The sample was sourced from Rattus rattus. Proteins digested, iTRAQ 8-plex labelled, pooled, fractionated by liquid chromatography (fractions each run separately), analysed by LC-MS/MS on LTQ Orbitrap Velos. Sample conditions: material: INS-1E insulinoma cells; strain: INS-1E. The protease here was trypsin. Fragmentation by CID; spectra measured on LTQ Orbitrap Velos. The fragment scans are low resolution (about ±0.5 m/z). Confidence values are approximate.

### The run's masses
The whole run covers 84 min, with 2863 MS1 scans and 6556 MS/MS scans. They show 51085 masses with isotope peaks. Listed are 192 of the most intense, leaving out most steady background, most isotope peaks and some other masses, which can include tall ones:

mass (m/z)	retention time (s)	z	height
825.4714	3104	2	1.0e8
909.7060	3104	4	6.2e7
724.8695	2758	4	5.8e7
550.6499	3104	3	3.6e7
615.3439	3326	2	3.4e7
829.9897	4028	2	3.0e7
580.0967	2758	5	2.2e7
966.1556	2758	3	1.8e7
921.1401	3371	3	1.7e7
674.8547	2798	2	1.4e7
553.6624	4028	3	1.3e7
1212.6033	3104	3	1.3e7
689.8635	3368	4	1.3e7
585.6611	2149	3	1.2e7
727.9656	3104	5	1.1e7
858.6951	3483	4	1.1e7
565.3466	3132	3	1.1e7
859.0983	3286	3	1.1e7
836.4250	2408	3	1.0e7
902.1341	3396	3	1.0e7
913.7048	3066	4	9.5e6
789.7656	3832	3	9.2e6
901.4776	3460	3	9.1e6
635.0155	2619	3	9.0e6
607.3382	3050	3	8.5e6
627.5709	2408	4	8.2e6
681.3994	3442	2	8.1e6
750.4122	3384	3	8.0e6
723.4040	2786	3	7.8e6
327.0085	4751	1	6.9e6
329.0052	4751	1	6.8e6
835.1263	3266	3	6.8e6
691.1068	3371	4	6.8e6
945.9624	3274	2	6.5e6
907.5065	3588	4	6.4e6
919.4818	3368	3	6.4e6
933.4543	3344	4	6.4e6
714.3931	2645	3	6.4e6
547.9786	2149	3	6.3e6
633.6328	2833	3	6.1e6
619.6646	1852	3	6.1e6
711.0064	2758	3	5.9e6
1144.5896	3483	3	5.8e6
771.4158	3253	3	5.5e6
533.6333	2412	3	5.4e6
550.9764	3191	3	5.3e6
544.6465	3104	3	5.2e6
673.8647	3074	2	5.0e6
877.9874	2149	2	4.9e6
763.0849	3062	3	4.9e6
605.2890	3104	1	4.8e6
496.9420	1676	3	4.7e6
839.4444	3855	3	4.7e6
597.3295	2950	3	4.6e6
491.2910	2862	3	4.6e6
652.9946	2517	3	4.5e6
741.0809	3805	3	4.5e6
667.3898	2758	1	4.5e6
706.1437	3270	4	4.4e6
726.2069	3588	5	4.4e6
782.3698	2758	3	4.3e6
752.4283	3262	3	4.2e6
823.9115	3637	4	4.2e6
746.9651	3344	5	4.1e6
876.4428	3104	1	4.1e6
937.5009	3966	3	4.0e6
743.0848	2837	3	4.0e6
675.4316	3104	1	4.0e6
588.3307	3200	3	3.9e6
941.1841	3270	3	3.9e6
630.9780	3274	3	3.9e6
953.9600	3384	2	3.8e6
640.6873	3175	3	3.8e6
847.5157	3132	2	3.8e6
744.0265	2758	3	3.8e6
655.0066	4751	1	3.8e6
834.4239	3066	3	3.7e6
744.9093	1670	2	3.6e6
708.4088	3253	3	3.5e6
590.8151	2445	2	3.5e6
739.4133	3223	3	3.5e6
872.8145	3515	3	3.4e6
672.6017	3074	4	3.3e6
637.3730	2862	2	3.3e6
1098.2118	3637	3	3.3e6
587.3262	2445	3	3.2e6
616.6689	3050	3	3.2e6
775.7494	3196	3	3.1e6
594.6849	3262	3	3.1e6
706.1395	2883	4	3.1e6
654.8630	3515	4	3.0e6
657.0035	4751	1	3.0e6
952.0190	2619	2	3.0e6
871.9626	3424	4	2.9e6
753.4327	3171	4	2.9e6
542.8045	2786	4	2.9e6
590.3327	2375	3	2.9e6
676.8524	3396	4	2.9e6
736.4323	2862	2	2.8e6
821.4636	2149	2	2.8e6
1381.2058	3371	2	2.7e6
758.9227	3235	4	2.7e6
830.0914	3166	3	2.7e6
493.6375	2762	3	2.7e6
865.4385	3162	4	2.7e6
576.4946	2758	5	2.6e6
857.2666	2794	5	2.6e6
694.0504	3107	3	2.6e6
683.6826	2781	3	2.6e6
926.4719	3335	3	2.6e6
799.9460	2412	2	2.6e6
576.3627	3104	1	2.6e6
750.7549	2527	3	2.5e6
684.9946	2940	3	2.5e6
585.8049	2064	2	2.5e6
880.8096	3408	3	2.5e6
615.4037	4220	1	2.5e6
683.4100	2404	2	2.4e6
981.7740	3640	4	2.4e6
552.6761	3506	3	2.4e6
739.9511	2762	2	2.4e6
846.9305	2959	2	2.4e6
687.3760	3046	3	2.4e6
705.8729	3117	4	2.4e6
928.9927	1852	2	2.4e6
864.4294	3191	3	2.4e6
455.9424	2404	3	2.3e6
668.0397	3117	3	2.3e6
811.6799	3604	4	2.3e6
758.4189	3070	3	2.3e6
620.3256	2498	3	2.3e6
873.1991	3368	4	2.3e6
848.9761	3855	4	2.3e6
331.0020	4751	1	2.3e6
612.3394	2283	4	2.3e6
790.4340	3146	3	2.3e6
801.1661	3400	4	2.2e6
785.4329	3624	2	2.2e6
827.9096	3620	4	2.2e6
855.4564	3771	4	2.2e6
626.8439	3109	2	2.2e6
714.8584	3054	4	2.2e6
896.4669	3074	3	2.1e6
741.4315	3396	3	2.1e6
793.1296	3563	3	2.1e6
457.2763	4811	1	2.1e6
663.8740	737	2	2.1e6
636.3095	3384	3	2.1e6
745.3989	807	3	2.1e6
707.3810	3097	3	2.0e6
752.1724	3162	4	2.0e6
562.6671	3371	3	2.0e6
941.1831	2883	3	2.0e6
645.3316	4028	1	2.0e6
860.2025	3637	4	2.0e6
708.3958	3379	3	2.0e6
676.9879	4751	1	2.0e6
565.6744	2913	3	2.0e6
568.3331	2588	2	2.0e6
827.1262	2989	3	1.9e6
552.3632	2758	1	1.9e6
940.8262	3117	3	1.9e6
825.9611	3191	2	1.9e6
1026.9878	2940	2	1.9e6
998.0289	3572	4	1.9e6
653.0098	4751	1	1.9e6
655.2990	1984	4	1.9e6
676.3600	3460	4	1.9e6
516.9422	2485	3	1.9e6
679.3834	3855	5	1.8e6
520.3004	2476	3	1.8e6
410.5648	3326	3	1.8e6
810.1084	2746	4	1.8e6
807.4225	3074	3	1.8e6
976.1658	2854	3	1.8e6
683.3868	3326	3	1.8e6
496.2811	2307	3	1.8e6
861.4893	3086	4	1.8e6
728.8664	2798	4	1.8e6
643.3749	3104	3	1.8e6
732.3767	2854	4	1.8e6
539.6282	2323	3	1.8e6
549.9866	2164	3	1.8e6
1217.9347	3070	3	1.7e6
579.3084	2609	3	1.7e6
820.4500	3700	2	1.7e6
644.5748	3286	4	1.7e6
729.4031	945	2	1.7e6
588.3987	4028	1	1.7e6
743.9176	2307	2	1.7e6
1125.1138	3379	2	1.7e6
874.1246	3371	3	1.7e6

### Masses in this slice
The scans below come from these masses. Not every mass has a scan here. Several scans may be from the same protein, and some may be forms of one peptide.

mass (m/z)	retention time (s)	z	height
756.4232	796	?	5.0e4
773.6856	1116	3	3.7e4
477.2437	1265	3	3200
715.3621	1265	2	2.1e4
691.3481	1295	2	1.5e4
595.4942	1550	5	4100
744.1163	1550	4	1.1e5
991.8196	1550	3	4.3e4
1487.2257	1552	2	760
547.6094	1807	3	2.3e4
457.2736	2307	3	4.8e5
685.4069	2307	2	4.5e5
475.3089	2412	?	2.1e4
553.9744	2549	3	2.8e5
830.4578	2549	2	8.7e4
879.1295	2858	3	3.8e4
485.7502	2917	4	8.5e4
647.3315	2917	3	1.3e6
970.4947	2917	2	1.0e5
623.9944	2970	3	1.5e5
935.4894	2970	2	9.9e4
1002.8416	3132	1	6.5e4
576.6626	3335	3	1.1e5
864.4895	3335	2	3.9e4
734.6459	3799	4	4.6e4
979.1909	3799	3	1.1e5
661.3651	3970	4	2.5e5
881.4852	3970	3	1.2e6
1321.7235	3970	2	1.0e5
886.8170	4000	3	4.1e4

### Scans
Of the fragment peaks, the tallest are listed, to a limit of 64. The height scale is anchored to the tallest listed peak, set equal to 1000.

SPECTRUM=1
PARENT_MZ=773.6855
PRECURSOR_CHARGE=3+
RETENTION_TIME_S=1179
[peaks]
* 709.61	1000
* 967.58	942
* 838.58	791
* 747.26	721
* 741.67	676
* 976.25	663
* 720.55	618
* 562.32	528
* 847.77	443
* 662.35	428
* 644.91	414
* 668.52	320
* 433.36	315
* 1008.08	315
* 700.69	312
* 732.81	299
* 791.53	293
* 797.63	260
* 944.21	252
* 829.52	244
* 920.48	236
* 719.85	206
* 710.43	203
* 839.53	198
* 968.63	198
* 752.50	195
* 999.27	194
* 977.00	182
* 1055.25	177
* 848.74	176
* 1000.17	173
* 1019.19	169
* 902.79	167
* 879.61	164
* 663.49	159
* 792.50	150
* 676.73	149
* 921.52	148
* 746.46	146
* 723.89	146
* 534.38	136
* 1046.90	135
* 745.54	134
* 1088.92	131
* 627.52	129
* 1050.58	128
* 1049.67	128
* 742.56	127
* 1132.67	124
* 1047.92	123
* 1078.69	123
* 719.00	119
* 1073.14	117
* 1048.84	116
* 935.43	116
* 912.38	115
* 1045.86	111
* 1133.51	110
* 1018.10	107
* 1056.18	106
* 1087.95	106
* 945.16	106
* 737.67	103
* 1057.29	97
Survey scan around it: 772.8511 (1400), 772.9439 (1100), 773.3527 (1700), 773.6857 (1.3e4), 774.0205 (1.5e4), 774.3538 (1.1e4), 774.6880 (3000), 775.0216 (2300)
Suggested sequence: [+304.2054]-QEFEERM[+15.9949]EEESQSQGR
Probability correct: 0.99
Identified fragments:
* 433.36 = b1
* 534.38 = a2
* 562.32 = b2
* 662.35 = y6
* 663.49 = y6 13C
* 700.69 = b8(2+)
* 709.61 = b3
* 710.43 = b3 13C
* 741.67 = y12(2+)
* 791.53 = y7
* 792.50 = y7 13C
* 829.52 = b10(2+)
* 838.58 = b4
* 839.53 = b4 13C
* 879.61 = y14(2+)
* 920.48 = y8
* 921.52 = y8 13C
* 944.21 = y15(2+)
* 967.58 = b5
* 968.63 = b5 13C
* 1049.67 = y9
* 1073.14 = b15(2+)

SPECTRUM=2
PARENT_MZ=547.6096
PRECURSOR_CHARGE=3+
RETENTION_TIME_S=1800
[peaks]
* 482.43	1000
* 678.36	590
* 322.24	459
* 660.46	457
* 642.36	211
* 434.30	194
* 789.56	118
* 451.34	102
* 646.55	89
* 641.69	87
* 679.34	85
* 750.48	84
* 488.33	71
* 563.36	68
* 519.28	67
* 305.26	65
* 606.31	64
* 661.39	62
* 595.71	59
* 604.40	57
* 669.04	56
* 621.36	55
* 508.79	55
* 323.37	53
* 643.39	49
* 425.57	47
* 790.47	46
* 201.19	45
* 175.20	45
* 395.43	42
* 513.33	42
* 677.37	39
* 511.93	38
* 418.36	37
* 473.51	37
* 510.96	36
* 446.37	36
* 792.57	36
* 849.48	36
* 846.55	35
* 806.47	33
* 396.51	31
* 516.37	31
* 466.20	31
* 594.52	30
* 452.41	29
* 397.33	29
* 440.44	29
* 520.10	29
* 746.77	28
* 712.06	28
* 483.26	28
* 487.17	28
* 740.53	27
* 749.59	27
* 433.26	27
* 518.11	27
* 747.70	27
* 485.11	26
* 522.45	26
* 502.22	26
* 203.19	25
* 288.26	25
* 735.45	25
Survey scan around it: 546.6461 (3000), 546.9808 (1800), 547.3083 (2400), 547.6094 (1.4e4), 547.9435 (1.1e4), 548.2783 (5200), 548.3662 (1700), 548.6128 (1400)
Suggested sequence: [+304.2054]-EEDGREAVEFR
Probability correct: 0.99
Identified fragments:
* 175.20 = y1
* 305.26 = y2-17
* 322.24 = y2
* 433.26 = y3-18
* 434.30 = b1
* 451.34 = y3
* 452.41 = y3 13C
* 482.43 = y8(2+)
* 563.36 = b2
* 621.36 = y5
* 660.46 = b9(2+)
* 678.36 = b3
* 679.34 = b3 13C
* 735.45 = b4
* 750.48 = y6

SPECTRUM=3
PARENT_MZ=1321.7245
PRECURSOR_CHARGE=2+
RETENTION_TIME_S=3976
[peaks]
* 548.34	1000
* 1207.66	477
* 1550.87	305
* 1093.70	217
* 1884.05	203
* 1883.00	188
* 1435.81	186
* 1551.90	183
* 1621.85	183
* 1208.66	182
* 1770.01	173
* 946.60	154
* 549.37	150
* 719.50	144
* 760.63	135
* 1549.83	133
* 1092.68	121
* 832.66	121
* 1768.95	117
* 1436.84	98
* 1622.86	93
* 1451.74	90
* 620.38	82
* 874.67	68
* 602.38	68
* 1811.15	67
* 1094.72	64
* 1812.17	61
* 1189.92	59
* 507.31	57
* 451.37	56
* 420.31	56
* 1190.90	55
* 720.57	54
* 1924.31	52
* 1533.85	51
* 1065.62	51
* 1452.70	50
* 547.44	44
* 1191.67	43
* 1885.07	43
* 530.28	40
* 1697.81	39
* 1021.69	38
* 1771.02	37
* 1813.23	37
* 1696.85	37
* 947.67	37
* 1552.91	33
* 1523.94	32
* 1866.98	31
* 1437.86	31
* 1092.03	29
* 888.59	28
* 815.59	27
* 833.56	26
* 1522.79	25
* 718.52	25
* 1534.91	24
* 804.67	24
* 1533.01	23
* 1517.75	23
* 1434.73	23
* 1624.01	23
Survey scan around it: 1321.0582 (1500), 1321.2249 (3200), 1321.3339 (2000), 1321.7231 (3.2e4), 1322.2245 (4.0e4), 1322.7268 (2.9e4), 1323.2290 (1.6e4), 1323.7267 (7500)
Suggested sequence: [+304.2054]-DSIVLNFNPFVAFNPDPK[+304.2054]
Probability correct: 0.99
Identified fragments:
* 420.31 = b1
* 451.37 = y1
* 507.31 = b2
* 530.28 = y2-18
* 548.34 = y2
* 549.37 = y2 13C
* 602.38 = b3-18
* 620.38 = b3
* 718.52 = y10(2+)
* 719.50 = b4
* 720.57 = b4 13C
* 760.63 = y4
* 804.67 = a5
* 832.66 = b5
* 833.56 = b5 13C
* 874.67 = y5
* 946.60 = b6
* 947.67 = b6 13C
* 1021.69 = y6
* 1065.62 = a7
* 1092.68 = y7
* 1093.70 = b7
* 1094.72 = b7 13C
* 1191.67 = y8
* 1207.66 = b8
* 1208.66 = b8 13C
* 1434.73 = b10-17
* 1435.81 = y10
* 1436.84 = y10 13C
* 1451.74 = b10
* 1452.70 = b10 13C
* 1522.79 = a11
* 1533.85 = b11-17
* 1534.91 = b11-17 13C
* 1549.83 = y11
* 1550.87 = b11
* 1551.90 = b11 13C
* 1621.85 = b12
* 1622.86 = b12 13C
* 1696.85 = y12
* 1697.81 = y12 13C
* 1768.95 = b13
* 1883.00 = b14
* 1884.05 = b14 13C

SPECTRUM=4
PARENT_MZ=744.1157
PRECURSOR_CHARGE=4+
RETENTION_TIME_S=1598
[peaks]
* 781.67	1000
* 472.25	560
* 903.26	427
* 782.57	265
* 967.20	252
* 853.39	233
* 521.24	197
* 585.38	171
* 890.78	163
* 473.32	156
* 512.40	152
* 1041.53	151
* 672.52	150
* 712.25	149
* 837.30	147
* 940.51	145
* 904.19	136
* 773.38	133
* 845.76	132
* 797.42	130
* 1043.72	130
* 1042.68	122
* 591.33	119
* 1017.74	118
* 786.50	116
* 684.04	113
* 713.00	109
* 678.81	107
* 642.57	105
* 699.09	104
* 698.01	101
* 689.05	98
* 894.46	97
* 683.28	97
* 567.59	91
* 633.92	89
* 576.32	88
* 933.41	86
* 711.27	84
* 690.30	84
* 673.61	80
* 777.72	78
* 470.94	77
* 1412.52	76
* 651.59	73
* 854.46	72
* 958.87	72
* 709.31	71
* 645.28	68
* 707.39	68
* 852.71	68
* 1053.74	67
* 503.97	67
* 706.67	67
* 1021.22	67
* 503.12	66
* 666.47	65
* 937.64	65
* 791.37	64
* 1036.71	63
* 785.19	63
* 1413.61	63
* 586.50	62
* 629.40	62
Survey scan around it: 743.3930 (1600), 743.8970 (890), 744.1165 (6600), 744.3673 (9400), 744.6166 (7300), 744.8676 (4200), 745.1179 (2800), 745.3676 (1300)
Suggested sequence: [+304.2054]-GNDM[+15.9949]DSTQDQPVK[+304.2054]M[+15.9949]NSLPAER
Probability correct: 0.99
Identified fragments:
* 472.25 = y4
* 473.32 = y4 13C
* 585.38 = y5
* 586.50 = y5 13C
* 591.33 = b3
* 672.52 = y6
* 673.61 = y6 13C
* 678.81 = y15(3+)
* 698.01 = b10-18(2+)
* 781.67 = y11(2+)
* 786.50 = y7
* 845.76 = y12(2+)
* 853.39 = b5
* 854.46 = b5 13C
* 903.26 = y13(2+)
* 933.41 = y8
* 940.51 = b6
* 967.20 = y14(2+)
* 1017.74 = y15(2+)
* 1021.22 = b13(2+)
* 1041.53 = b7
* 1042.68 = b7 13C
* 1412.52 = b10
* 1413.61 = b10 13C

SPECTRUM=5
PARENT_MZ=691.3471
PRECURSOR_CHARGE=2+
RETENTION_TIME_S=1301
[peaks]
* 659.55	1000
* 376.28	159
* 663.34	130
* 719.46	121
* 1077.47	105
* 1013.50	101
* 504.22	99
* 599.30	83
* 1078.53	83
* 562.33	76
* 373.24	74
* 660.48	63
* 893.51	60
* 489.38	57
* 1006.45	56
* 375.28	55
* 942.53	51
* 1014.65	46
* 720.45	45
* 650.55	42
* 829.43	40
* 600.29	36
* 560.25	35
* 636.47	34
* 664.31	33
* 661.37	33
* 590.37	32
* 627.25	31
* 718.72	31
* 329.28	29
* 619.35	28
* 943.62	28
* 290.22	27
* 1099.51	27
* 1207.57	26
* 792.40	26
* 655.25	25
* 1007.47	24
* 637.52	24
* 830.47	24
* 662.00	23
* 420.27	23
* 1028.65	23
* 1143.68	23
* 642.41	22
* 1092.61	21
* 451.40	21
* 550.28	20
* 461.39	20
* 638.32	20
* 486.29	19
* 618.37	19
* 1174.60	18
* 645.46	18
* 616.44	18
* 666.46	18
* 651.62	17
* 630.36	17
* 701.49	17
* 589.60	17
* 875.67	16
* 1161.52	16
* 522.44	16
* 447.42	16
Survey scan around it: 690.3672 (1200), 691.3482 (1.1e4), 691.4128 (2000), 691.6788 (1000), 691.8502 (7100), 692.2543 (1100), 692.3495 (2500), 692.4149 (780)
Suggested sequence: [+304.2054]-ALTEPM[+15.9949]EDR
Probability correct: 0.99
Identified fragments:
* 290.22 = y2
* 376.28 = b1
* 461.39 = a2
* 489.38 = b2
* 504.22 = y8(2+)
* 562.33 = a3
* 590.37 = b3
* 663.34 = y5
* 664.31 = y5 13C
* 701.49 = b4-18
* 719.46 = b4
* 720.45 = b4 13C
* 792.40 = y6
* 893.51 = y7
* 1006.45 = y8
* 1007.47 = y8 13C
* 1092.61 = b7
* 1207.57 = b8

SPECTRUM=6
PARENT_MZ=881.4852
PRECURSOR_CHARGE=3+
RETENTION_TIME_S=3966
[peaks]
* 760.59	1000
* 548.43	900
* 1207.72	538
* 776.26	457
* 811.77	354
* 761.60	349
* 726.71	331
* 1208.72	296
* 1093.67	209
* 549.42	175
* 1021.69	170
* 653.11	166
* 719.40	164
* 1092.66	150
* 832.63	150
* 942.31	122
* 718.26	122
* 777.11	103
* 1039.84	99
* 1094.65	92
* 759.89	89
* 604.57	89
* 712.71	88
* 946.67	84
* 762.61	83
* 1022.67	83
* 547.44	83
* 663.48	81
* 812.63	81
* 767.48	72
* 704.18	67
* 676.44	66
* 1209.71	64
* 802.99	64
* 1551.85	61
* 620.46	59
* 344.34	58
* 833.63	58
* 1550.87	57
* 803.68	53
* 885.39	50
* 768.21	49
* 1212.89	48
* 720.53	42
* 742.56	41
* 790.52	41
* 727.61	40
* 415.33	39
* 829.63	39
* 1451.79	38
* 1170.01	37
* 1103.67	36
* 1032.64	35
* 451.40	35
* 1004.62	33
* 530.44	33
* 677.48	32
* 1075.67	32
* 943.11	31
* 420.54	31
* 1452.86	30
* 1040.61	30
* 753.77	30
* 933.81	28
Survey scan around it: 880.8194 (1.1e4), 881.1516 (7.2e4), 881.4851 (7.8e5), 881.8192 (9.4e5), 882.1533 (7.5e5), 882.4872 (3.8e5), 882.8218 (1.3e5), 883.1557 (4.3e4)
The same neutral mass as scan 3, at another charge and at about the same time. Shared peaks include that scan's b8, b10, b11, y1, y2, y4, y6 and y7.
Suggested sequence: [+304.2054]-DSIVLNFNPFVAFNPDPK[+304.2054]
Probability correct: 0.99
Identified fragments:
* 451.40 = y1
* 530.44 = y2-18
* 548.43 = y2
* 549.42 = y2 13C
* 604.57 = b8(2+)
* 620.46 = b3
* 653.11 = b9(2+)
* 663.48 = y3
* 719.40 = b4
* 720.53 = b4 13C
* 726.71 = b10(2+)
* 742.56 = y4-18
* 760.59 = y4
* 761.60 = y4 13C
* 776.26 = b11(2+)
* 811.77 = b12(2+)
* 832.63 = b5
* 833.63 = b5 13C
* 942.31 = b14(2+)
* 946.67 = b6
* 1004.62 = y6-17
* 1021.69 = y6
* 1022.67 = y6 13C
* 1092.66 = y7
* 1093.67 = b7
* 1094.65 = b7 13C
* 1207.72 = b8
* 1208.72 = b8 13C
* 1451.79 = b10
* 1452.86 = b10 13C
* 1550.87 = b11
* 1551.85 = b11 13C

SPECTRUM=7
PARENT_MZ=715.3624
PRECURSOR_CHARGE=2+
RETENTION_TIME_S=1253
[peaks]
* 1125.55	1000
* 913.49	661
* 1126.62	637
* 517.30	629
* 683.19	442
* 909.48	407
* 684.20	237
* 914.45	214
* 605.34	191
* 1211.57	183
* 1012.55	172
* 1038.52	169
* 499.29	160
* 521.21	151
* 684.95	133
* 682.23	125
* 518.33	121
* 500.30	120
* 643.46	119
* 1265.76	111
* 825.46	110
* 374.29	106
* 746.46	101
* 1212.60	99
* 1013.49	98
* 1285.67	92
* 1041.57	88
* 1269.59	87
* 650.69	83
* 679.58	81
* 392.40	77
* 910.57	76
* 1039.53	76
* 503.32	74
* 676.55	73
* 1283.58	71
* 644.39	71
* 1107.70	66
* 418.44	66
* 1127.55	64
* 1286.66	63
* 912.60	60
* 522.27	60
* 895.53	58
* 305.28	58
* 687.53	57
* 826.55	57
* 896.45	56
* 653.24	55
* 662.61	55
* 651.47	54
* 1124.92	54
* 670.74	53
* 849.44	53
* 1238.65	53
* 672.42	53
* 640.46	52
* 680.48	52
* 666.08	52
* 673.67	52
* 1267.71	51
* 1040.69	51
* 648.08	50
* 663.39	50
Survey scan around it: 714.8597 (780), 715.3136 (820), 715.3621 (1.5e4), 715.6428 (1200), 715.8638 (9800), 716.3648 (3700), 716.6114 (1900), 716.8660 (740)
Suggested sequence: [+304.2054]-SEYNDQLTR
Probability correct: 0.99
Identified fragments:
* 392.40 = b1
* 499.29 = y4-18
* 503.32 = b2-18
* 517.30 = y4
* 518.33 = y4 13C
* 521.21 = b2
* 522.27 = b2 13C
* 746.46 = y6
* 895.53 = b5-18
* 909.48 = y7
* 910.57 = y7 13C
* 913.49 = b5
* 914.45 = b5 13C
* 1038.52 = y8
* 1039.53 = y8 13C
* 1041.57 = b6
* 1238.65 = b8-17

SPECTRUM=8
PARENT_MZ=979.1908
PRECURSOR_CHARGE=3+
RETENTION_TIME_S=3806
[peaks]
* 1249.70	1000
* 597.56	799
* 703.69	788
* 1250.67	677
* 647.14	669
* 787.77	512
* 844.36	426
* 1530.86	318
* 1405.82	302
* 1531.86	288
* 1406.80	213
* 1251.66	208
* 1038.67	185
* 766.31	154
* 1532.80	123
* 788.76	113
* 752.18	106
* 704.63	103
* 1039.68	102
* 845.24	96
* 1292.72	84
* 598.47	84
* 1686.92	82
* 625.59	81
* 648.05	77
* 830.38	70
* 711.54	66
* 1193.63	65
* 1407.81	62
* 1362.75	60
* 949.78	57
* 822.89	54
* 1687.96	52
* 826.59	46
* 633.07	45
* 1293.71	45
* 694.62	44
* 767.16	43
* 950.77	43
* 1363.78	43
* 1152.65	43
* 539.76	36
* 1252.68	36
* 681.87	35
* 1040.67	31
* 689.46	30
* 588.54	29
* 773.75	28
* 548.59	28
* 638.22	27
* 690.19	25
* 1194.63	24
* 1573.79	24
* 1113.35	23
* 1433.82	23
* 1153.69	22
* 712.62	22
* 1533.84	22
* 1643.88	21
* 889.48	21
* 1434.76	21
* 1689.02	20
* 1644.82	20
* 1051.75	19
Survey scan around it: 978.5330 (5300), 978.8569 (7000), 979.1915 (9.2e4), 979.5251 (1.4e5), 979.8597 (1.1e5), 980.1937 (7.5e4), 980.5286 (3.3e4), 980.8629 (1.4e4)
Suggested sequence: [+304.2054]-FRENVQDVLPALPNPDDYFLLR
Probability correct: 0.99
Identified fragments:
* 597.56 = b7(2+)
* 625.59 = y10(2+)
* 647.14 = b8(2+)
* 681.87 = y11(2+)
* 703.69 = b9(2+)
* 711.54 = y5
* 712.62 = y5 13C
* 752.18 = b10(2+)
* 766.31 = y13(2+)
* 787.77 = b11(2+)
* 826.59 = y6
* 844.36 = b12(2+)
* 949.78 = b14(2+)
* 1038.67 = y8
* 1039.68 = y8 13C
* 1113.35 = b17(2+)
* 1152.65 = y9
* 1153.69 = y9 13C
* 1193.63 = b7
* 1249.70 = y10
* 1250.67 = y10 13C
* 1292.72 = b8
* 1293.71 = b8 13C
* 1362.75 = y11
* 1363.78 = y11 13C
* 1405.82 = b9
* 1406.80 = b9 13C
* 1433.82 = y12
* 1434.76 = y12 13C
* 1530.86 = y13
* 1531.86 = y13 13C
* 1573.79 = b11
* 1643.88 = y14
* 1644.82 = y14 13C
* 1686.92 = b12
* 1687.96 = b12 13C

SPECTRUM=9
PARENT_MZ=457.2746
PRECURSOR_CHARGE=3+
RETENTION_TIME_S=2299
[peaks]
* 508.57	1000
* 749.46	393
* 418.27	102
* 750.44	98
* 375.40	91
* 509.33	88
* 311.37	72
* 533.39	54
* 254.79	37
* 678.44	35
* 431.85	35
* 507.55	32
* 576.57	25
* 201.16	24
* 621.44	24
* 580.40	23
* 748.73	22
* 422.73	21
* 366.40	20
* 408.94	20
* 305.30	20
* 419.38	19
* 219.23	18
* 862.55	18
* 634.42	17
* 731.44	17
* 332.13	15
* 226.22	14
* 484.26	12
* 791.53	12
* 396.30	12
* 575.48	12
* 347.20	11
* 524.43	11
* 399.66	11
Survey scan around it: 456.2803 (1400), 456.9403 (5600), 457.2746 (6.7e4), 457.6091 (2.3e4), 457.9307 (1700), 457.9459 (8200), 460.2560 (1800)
Suggested sequence: [+304.2054]-IDTDLGK[+304.2054]
Probability correct: 0.99
Identified fragments:
* 254.79 = y2(2+)
* 311.37 = y3(2+)
* 366.40 = b4-18(2+)
* 375.40 = b4(2+)
* 418.27 = b1
* 419.38 = b1 13C
* 422.73 = b5-18(2+)
* 431.85 = b5(2+)
* 508.57 = y2
* 533.39 = b2
* 621.44 = y3
* 749.46 = b4
* 750.44 = b4 13C
* 862.55 = b5

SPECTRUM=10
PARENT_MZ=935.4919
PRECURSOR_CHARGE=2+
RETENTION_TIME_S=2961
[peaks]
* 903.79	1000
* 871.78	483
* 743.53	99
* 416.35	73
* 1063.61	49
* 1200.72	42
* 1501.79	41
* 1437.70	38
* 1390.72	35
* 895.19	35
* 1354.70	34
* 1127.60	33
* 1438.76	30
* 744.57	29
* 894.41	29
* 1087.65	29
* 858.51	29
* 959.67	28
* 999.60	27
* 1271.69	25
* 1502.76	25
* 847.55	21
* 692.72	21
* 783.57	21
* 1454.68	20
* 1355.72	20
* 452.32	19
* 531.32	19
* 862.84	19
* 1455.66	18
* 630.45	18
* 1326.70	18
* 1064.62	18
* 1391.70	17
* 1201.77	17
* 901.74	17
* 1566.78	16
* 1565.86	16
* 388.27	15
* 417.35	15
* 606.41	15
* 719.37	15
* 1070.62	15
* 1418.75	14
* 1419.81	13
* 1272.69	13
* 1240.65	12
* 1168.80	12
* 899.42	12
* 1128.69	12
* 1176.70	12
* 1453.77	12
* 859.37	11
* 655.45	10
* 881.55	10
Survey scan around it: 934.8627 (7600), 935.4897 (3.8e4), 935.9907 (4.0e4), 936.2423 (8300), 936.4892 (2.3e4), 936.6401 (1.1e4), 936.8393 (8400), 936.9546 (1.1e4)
Suggested sequence: [+304.2054]-M[+15.9949]M[+15.9949]ALQTDIVDLQR
Probability correct: 0.99
Identified fragments:
* 416.35 = y3
* 417.35 = y3 13C
* 531.32 = y4
* 630.45 = y5
* 743.53 = y6
* 744.57 = y6 13C
* 783.57 = b4
* 858.51 = y7
* 859.37 = y7 13C
* 894.41 = b5-17
* 959.67 = y8
* 1087.65 = y9
* 1127.60 = b7
* 1128.69 = b7 13C
* 1200.72 = y10
* 1201.77 = y10 13C
* 1240.65 = b8
* 1271.69 = y11
* 1272.69 = y11 13C
* 1437.70 = b10-17
* 1438.76 = b10-17 13C
* 1454.68 = b10
* 1455.66 = b10 13C

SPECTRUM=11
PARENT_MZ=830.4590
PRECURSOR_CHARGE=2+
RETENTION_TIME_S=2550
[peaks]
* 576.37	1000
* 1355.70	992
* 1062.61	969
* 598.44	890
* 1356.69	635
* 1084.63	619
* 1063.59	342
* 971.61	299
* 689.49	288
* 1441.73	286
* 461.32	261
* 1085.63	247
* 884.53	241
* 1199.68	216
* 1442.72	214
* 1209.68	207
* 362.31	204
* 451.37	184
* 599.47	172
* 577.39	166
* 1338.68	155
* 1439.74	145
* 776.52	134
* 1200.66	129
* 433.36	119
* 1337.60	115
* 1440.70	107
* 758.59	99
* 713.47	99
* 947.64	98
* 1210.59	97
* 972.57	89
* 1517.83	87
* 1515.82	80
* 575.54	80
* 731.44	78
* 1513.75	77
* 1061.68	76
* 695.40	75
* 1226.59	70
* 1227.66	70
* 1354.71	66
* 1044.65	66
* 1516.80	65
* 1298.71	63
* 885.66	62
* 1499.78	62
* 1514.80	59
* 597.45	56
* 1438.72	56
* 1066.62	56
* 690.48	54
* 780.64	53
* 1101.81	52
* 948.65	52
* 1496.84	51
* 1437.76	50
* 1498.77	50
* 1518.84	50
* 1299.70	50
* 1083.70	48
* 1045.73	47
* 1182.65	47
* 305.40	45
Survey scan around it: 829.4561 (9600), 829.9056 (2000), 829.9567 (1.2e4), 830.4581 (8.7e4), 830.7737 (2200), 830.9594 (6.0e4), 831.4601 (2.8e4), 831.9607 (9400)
Suggested sequence: [+304.2054]-GVDLSGNDFK[+304.2054]
Probability correct: 0.99
Identified fragments:
* 362.31 = b1
* 433.36 = a2 or y1-18
* 451.37 = y1
* 461.32 = b2
* 576.37 = b3
* 577.39 = b3 13C
* 598.44 = y2
* 599.47 = y2 13C
* 689.49 = b4
* 690.48 = b4 13C
* 695.40 = y3-18
* 713.47 = y3
* 758.59 = b5-18
* 776.52 = b5
* 884.53 = y5
* 885.66 = y5 13C
* 947.64 = b7
* 948.65 = b7 13C
* 971.61 = y6
* 972.57 = y6 13C
* 1044.65 = b8-18
* 1045.73 = b8-18 13C
* 1062.61 = b8
* 1063.59 = b8 13C
* 1066.62 = y7-18
* 1084.63 = y7
* 1085.63 = y7 13C
* 1182.65 = y8-17
* 1199.68 = y8
* 1200.66 = y8 13C
* 1209.68 = b9
* 1210.59 = b9 13C
* 1298.71 = y9
* 1299.70 = y9 13C

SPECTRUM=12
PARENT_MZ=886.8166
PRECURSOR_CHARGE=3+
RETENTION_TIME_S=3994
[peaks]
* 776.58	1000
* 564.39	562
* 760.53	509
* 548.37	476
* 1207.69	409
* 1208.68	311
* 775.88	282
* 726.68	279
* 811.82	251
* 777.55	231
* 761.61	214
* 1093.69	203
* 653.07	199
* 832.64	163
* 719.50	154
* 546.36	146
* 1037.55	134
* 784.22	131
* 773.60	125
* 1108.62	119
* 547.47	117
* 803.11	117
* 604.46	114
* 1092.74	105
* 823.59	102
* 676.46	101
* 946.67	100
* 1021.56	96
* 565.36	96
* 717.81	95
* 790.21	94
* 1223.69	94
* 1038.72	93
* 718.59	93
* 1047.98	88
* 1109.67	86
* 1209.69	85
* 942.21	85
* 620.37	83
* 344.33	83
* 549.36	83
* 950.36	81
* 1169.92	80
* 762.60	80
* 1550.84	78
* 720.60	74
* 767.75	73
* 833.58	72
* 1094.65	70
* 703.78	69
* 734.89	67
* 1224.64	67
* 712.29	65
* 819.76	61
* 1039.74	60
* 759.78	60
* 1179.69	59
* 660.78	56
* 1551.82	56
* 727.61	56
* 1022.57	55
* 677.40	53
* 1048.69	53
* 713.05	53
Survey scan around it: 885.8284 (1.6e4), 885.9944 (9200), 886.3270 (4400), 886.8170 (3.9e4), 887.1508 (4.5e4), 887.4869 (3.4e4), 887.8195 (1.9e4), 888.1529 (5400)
Against scan 3, this peptide measures about 15.99 Da heavier. Shared peaks include that scan's b3, b4, b5, b6, b7 and b11. Moved by the same mass: scan 3's y2 to 564.39, y6 to 1037.55, y7 to 1108.62.
Suggested sequence: [+304.2054]-DSIVLNFNPFVAFNPDP[+15.9949]K[+304.2054]
Probability correct: 0.65
Alternative assignments: [+304.2054]-DSIVLNFNPFVAFNP[+15.9949]DPK[+304.2054] 0.10
Localization is not certain.
Identified fragments for the first candidate:
* 546.36 = y2-18
* 564.39 = y2
* 565.36 = y2 13C
* 604.46 = y8(2+) or b8(2+)
* 620.37 = b3
* 653.07 = b9(2+)
* 719.50 = b4
* 720.60 = b4 13C
* 726.68 = y10(2+) or b10(2+)
* 775.88 = b11(2+)
* 811.82 = b12(2+)
* 832.64 = b5
* 833.58 = b5 13C
* 942.21 = b14(2+)
* 946.67 = b6
* 1037.55 = y6
* 1038.72 = y6 13C
* 1047.98 = b16(2+)
* 1093.69 = b7
* 1094.65 = b7 13C
* 1108.62 = y7
* 1109.67 = y7 13C
* 1179.69 = a8
* 1207.69 = y8 or b8
* 1550.84 = b11
* 1551.82 = b11 13C

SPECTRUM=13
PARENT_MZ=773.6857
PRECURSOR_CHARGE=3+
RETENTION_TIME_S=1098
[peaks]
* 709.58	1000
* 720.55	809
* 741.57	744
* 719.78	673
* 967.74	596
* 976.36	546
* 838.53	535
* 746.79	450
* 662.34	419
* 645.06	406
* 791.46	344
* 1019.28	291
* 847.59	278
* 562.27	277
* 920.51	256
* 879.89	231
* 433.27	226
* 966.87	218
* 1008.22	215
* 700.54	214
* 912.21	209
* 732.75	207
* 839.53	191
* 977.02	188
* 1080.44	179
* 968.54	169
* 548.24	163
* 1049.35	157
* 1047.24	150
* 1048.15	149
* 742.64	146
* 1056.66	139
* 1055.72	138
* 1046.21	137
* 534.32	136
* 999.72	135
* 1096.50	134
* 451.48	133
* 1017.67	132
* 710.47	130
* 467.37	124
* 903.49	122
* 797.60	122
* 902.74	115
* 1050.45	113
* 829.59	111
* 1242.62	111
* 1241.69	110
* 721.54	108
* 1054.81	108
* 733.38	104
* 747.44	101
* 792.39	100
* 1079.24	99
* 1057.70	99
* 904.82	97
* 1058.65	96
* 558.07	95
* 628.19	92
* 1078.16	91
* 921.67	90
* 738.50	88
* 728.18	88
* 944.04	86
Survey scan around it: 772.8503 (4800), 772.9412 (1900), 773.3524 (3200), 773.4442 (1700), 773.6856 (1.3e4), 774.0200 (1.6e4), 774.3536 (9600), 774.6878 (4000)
Same precursor as scan 1. The peaks in common include that scan's b8(2+), b10(2+), y6, y7, y8, y9, y12(2+) and y15(2+).
Suggested sequence: [+304.2054]-QEFEERM[+15.9949]EEESQSQGR
Probability correct: 0.99
Identified fragments:
* 433.27 = b1
* 534.32 = a2
* 562.27 = b2 or b6(2+)
* 662.34 = y6
* 700.54 = b8(2+)
* 709.58 = b3
* 710.47 = b3 13C
* 741.57 = y12(2+)
* 791.46 = y7
* 792.39 = y7 13C
* 829.59 = b10(2+)
* 838.53 = b4
* 839.53 = b4 13C
* 920.51 = y8
* 921.67 = y8 13C
* 944.04 = y15(2+)
* 967.74 = b5
* 968.54 = b5 13C
* 1049.35 = y9
* 1050.45 = y9 13C

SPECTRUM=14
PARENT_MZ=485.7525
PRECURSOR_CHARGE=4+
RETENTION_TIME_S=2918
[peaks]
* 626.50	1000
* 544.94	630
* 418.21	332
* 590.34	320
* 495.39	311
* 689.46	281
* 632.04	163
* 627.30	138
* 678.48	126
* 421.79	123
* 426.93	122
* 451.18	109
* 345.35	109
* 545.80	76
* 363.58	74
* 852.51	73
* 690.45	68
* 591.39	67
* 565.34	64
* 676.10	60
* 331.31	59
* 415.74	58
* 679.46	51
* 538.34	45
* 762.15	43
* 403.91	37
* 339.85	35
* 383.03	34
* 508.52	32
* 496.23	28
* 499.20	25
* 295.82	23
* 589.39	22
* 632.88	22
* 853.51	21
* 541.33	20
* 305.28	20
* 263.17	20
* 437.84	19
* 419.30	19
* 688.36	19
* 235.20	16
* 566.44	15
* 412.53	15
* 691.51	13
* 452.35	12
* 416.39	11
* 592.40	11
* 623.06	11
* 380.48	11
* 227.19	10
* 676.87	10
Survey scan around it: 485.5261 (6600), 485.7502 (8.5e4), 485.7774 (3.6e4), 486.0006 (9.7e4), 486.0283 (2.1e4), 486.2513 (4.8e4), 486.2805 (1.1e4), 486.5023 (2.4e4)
Suggested sequence: [+304.2054]-LGDVYVN[+0.9840]DAFGTAHR
Probability correct: 0.90
Alternative assignments: [+304.2054]-LGDVYVNDAFGTAHR with an M+1 precursor 0.05
The 1 Da shift has two readings: isotope or deamidation.
Identified fragments for the first candidate:
* 418.21 = b1 or y11(3+)
* 426.93 = b5(2+)
* 451.18 = y12(3+)
* 495.39 = y9(2+)
* 541.33 = y5
* 544.94 = y10(2+)
* 590.34 = b3
* 626.50 = y11(2+)
* 676.10 = y12(2+)
* 689.46 = b4
* 690.45 = b4 13C
* 762.15 = y14(2+)
* 852.51 = b5
* 853.51 = b5 13C

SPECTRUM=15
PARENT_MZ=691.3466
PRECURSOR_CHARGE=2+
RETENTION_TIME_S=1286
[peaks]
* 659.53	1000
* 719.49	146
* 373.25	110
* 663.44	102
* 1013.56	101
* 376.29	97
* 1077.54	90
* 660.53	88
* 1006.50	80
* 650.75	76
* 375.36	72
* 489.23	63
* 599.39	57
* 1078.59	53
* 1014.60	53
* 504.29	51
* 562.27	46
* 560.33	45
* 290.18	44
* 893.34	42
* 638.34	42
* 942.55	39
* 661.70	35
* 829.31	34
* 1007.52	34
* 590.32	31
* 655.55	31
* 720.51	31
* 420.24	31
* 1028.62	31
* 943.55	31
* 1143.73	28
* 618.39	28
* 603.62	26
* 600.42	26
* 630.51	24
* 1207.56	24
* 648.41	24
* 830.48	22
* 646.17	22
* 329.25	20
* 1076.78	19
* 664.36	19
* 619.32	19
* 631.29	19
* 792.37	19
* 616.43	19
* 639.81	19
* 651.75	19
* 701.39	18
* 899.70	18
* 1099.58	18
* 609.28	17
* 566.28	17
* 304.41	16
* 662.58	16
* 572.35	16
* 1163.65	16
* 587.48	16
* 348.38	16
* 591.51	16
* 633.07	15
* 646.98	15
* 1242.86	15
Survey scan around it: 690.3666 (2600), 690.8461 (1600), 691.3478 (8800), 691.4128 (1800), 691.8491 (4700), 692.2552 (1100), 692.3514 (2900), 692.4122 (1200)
The same precursor as scan 5 and at about the same time. Shared peaks include scan 5's b2, b3, b4, b8, y2, y5, y7 and y8.
Suggested sequence: [+304.2054]-ALTEPM[+15.9949]EDR
Probability correct: 0.99
Identified fragments:
* 290.18 = y2
* 376.29 = b1
* 489.23 = b2
* 590.32 = b3
* 591.51 = b3 13C
* 663.44 = y5
* 664.36 = y5 13C
* 719.49 = b4
* 720.51 = b4 13C
* 893.34 = y7
* 1006.50 = y8
* 1007.52 = y8 13C
* 1207.56 = b8

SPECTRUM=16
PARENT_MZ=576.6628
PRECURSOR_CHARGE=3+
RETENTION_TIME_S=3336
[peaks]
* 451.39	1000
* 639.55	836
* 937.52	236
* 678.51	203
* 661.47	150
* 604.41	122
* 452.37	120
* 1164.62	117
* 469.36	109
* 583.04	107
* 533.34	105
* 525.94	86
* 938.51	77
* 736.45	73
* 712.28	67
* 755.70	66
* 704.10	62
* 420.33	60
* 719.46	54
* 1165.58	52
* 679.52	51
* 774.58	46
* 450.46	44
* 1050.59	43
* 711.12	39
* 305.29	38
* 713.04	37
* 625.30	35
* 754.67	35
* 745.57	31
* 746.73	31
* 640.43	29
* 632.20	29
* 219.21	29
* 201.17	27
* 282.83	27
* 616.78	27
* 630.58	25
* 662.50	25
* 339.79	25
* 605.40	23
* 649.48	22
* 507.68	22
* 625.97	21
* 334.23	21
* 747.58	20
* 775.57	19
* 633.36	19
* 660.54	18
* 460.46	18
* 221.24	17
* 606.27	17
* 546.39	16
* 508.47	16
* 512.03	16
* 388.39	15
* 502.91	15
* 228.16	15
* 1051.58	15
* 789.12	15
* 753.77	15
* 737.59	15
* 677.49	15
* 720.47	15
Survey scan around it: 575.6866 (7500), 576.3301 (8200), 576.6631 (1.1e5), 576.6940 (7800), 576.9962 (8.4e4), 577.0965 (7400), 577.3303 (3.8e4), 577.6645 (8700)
Suggested sequence: [+304.2054]-VNMSNSLNLK[+304.2054]
Probability correct: 0.85
Alternative assignments: [+304.2054]-EEDMLELLK[+304.2054] 0.10
Another sequence also explains some of the peaks.
Identified fragments for the first candidate:
* 282.83 = y2(2+)
* 339.79 = y3(2+)
* 451.39 = y1
* 452.37 = y1 13C
* 469.36 = b6(2+)
* 525.94 = b7(2+)
* 583.04 = b8(2+)
* 639.55 = b9(2+)
* 649.48 = b3
* 661.47 = y3-17
* 662.50 = y3-17 13C
* 678.51 = y3
* 679.52 = y3 13C
* 719.46 = b4-17
* 720.47 = b4-17 13C
* 736.45 = b4
* 737.59 = b4 13C
* 774.58 = y4-17
* 775.57 = y4-17 13C
* 937.52 = b6
* 938.51 = b6 13C
* 1050.59 = b7
* 1051.58 = b7 13C
* 1164.62 = b8
* 1165.58 = b8 13C

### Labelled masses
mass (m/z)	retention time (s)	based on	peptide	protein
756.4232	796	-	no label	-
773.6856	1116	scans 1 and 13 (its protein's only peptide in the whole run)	[+304.2054]-QEFEERM[+15.9949]EEESQSQGR	Smc1a (rests on one peptide)
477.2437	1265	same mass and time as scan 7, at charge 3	[+304.2054]-SEYNDQLTR	Cpt2
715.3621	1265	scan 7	[+304.2054]-SEYNDQLTR	Cpt2
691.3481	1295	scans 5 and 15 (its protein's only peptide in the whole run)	[+304.2054]-ALTEPM[+15.9949]EDR	Myo15b (rests on one peptide)
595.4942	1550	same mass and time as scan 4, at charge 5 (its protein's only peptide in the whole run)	[+304.2054]-GNDM[+15.9949]DSTQDQPVK[+304.2054]M[+15.9949]NSLPAER	Nmt1 (rests on one peptide)
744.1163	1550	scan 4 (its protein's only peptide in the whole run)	[+304.2054]-GNDM[+15.9949]DSTQDQPVK[+304.2054]M[+15.9949]NSLPAER	Nmt1 (rests on one peptide)
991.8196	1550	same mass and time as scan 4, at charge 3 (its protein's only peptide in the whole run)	[+304.2054]-GNDM[+15.9949]DSTQDQPVK[+304.2054]M[+15.9949]NSLPAER	Nmt1 (rests on one peptide)
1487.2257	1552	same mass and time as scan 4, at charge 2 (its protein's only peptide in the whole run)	[+304.2054]-GNDM[+15.9949]DSTQDQPVK[+304.2054]M[+15.9949]NSLPAER	Nmt1 (rests on one peptide)
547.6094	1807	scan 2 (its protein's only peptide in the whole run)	[+304.2054]-EEDGREAVEFR	Pacc1 (rests on one peptide)
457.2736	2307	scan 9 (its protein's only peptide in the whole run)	[+304.2054]-IDTDLGK[+304.2054]	Sdhb (rests on one peptide)
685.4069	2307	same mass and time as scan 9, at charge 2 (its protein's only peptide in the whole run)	[+304.2054]-IDTDLGK[+304.2054]	Sdhb (rests on one peptide)
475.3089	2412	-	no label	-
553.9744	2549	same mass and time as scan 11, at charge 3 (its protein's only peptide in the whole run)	[+304.2054]-GVDLSGNDFK[+304.2054]	Flii (rests on one peptide)
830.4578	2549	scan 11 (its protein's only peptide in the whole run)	[+304.2054]-GVDLSGNDFK[+304.2054]	Flii (rests on one peptide)
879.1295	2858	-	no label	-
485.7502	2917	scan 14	[+304.2054]-LGDVYVN[+0.9840]DAFGTAHR	Pgk1
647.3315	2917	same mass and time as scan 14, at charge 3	[+304.2054]-LGDVYVN[+0.9840]DAFGTAHR	Pgk1
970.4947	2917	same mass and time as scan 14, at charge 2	[+304.2054]-LGDVYVN[+0.9840]DAFGTAHR	Pgk1
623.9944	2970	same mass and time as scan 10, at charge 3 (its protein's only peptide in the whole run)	[+304.2054]-M[+15.9949]M[+15.9949]ALQTDIVDLQR	Ikbkb (rests on one peptide)
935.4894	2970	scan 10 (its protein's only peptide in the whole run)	[+304.2054]-M[+15.9949]M[+15.9949]ALQTDIVDLQR	Ikbkb (rests on one peptide)
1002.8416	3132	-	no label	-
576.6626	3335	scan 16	[+304.2054]-VNMSNSLNLK[+304.2054]	-
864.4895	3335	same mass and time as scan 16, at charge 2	[+304.2054]-VNMSNSLNLK[+304.2054]	-
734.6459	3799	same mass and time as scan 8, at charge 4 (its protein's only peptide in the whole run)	[+304.2054]-FRENVQDVLPALPNPDDYFLLR	Sec14l2 (or a close relative) (rests on one peptide)
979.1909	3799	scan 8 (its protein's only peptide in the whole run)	[+304.2054]-FRENVQDVLPALPNPDDYFLLR	Sec14l2 (or a close relative) (rests on one peptide)
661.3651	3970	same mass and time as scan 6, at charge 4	[+304.2054]-DSIVLNFNPFVAFNPDPK[+304.2054]	Cpt2
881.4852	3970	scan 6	[+304.2054]-DSIVLNFNPFVAFNPDPK[+304.2054]	Cpt2
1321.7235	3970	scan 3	[+304.2054]-DSIVLNFNPFVAFNPDPK[+304.2054]	Cpt2
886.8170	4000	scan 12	[+304.2054]-DSIVLNFNPFVAFNPDP[+15.9949]K[+304.2054] (uncertain)	Cpt2, if the peptide is right

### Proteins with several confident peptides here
- Scans 3, 6 and 7: 2 peptides of Carnitine O-palmitoyltransferase 2, mitochondrial (Cpt2, A6JYT6, Rattus norvegicus). These scans cover residues 125-151 of its 658 residues. Scan 12 may belong here too.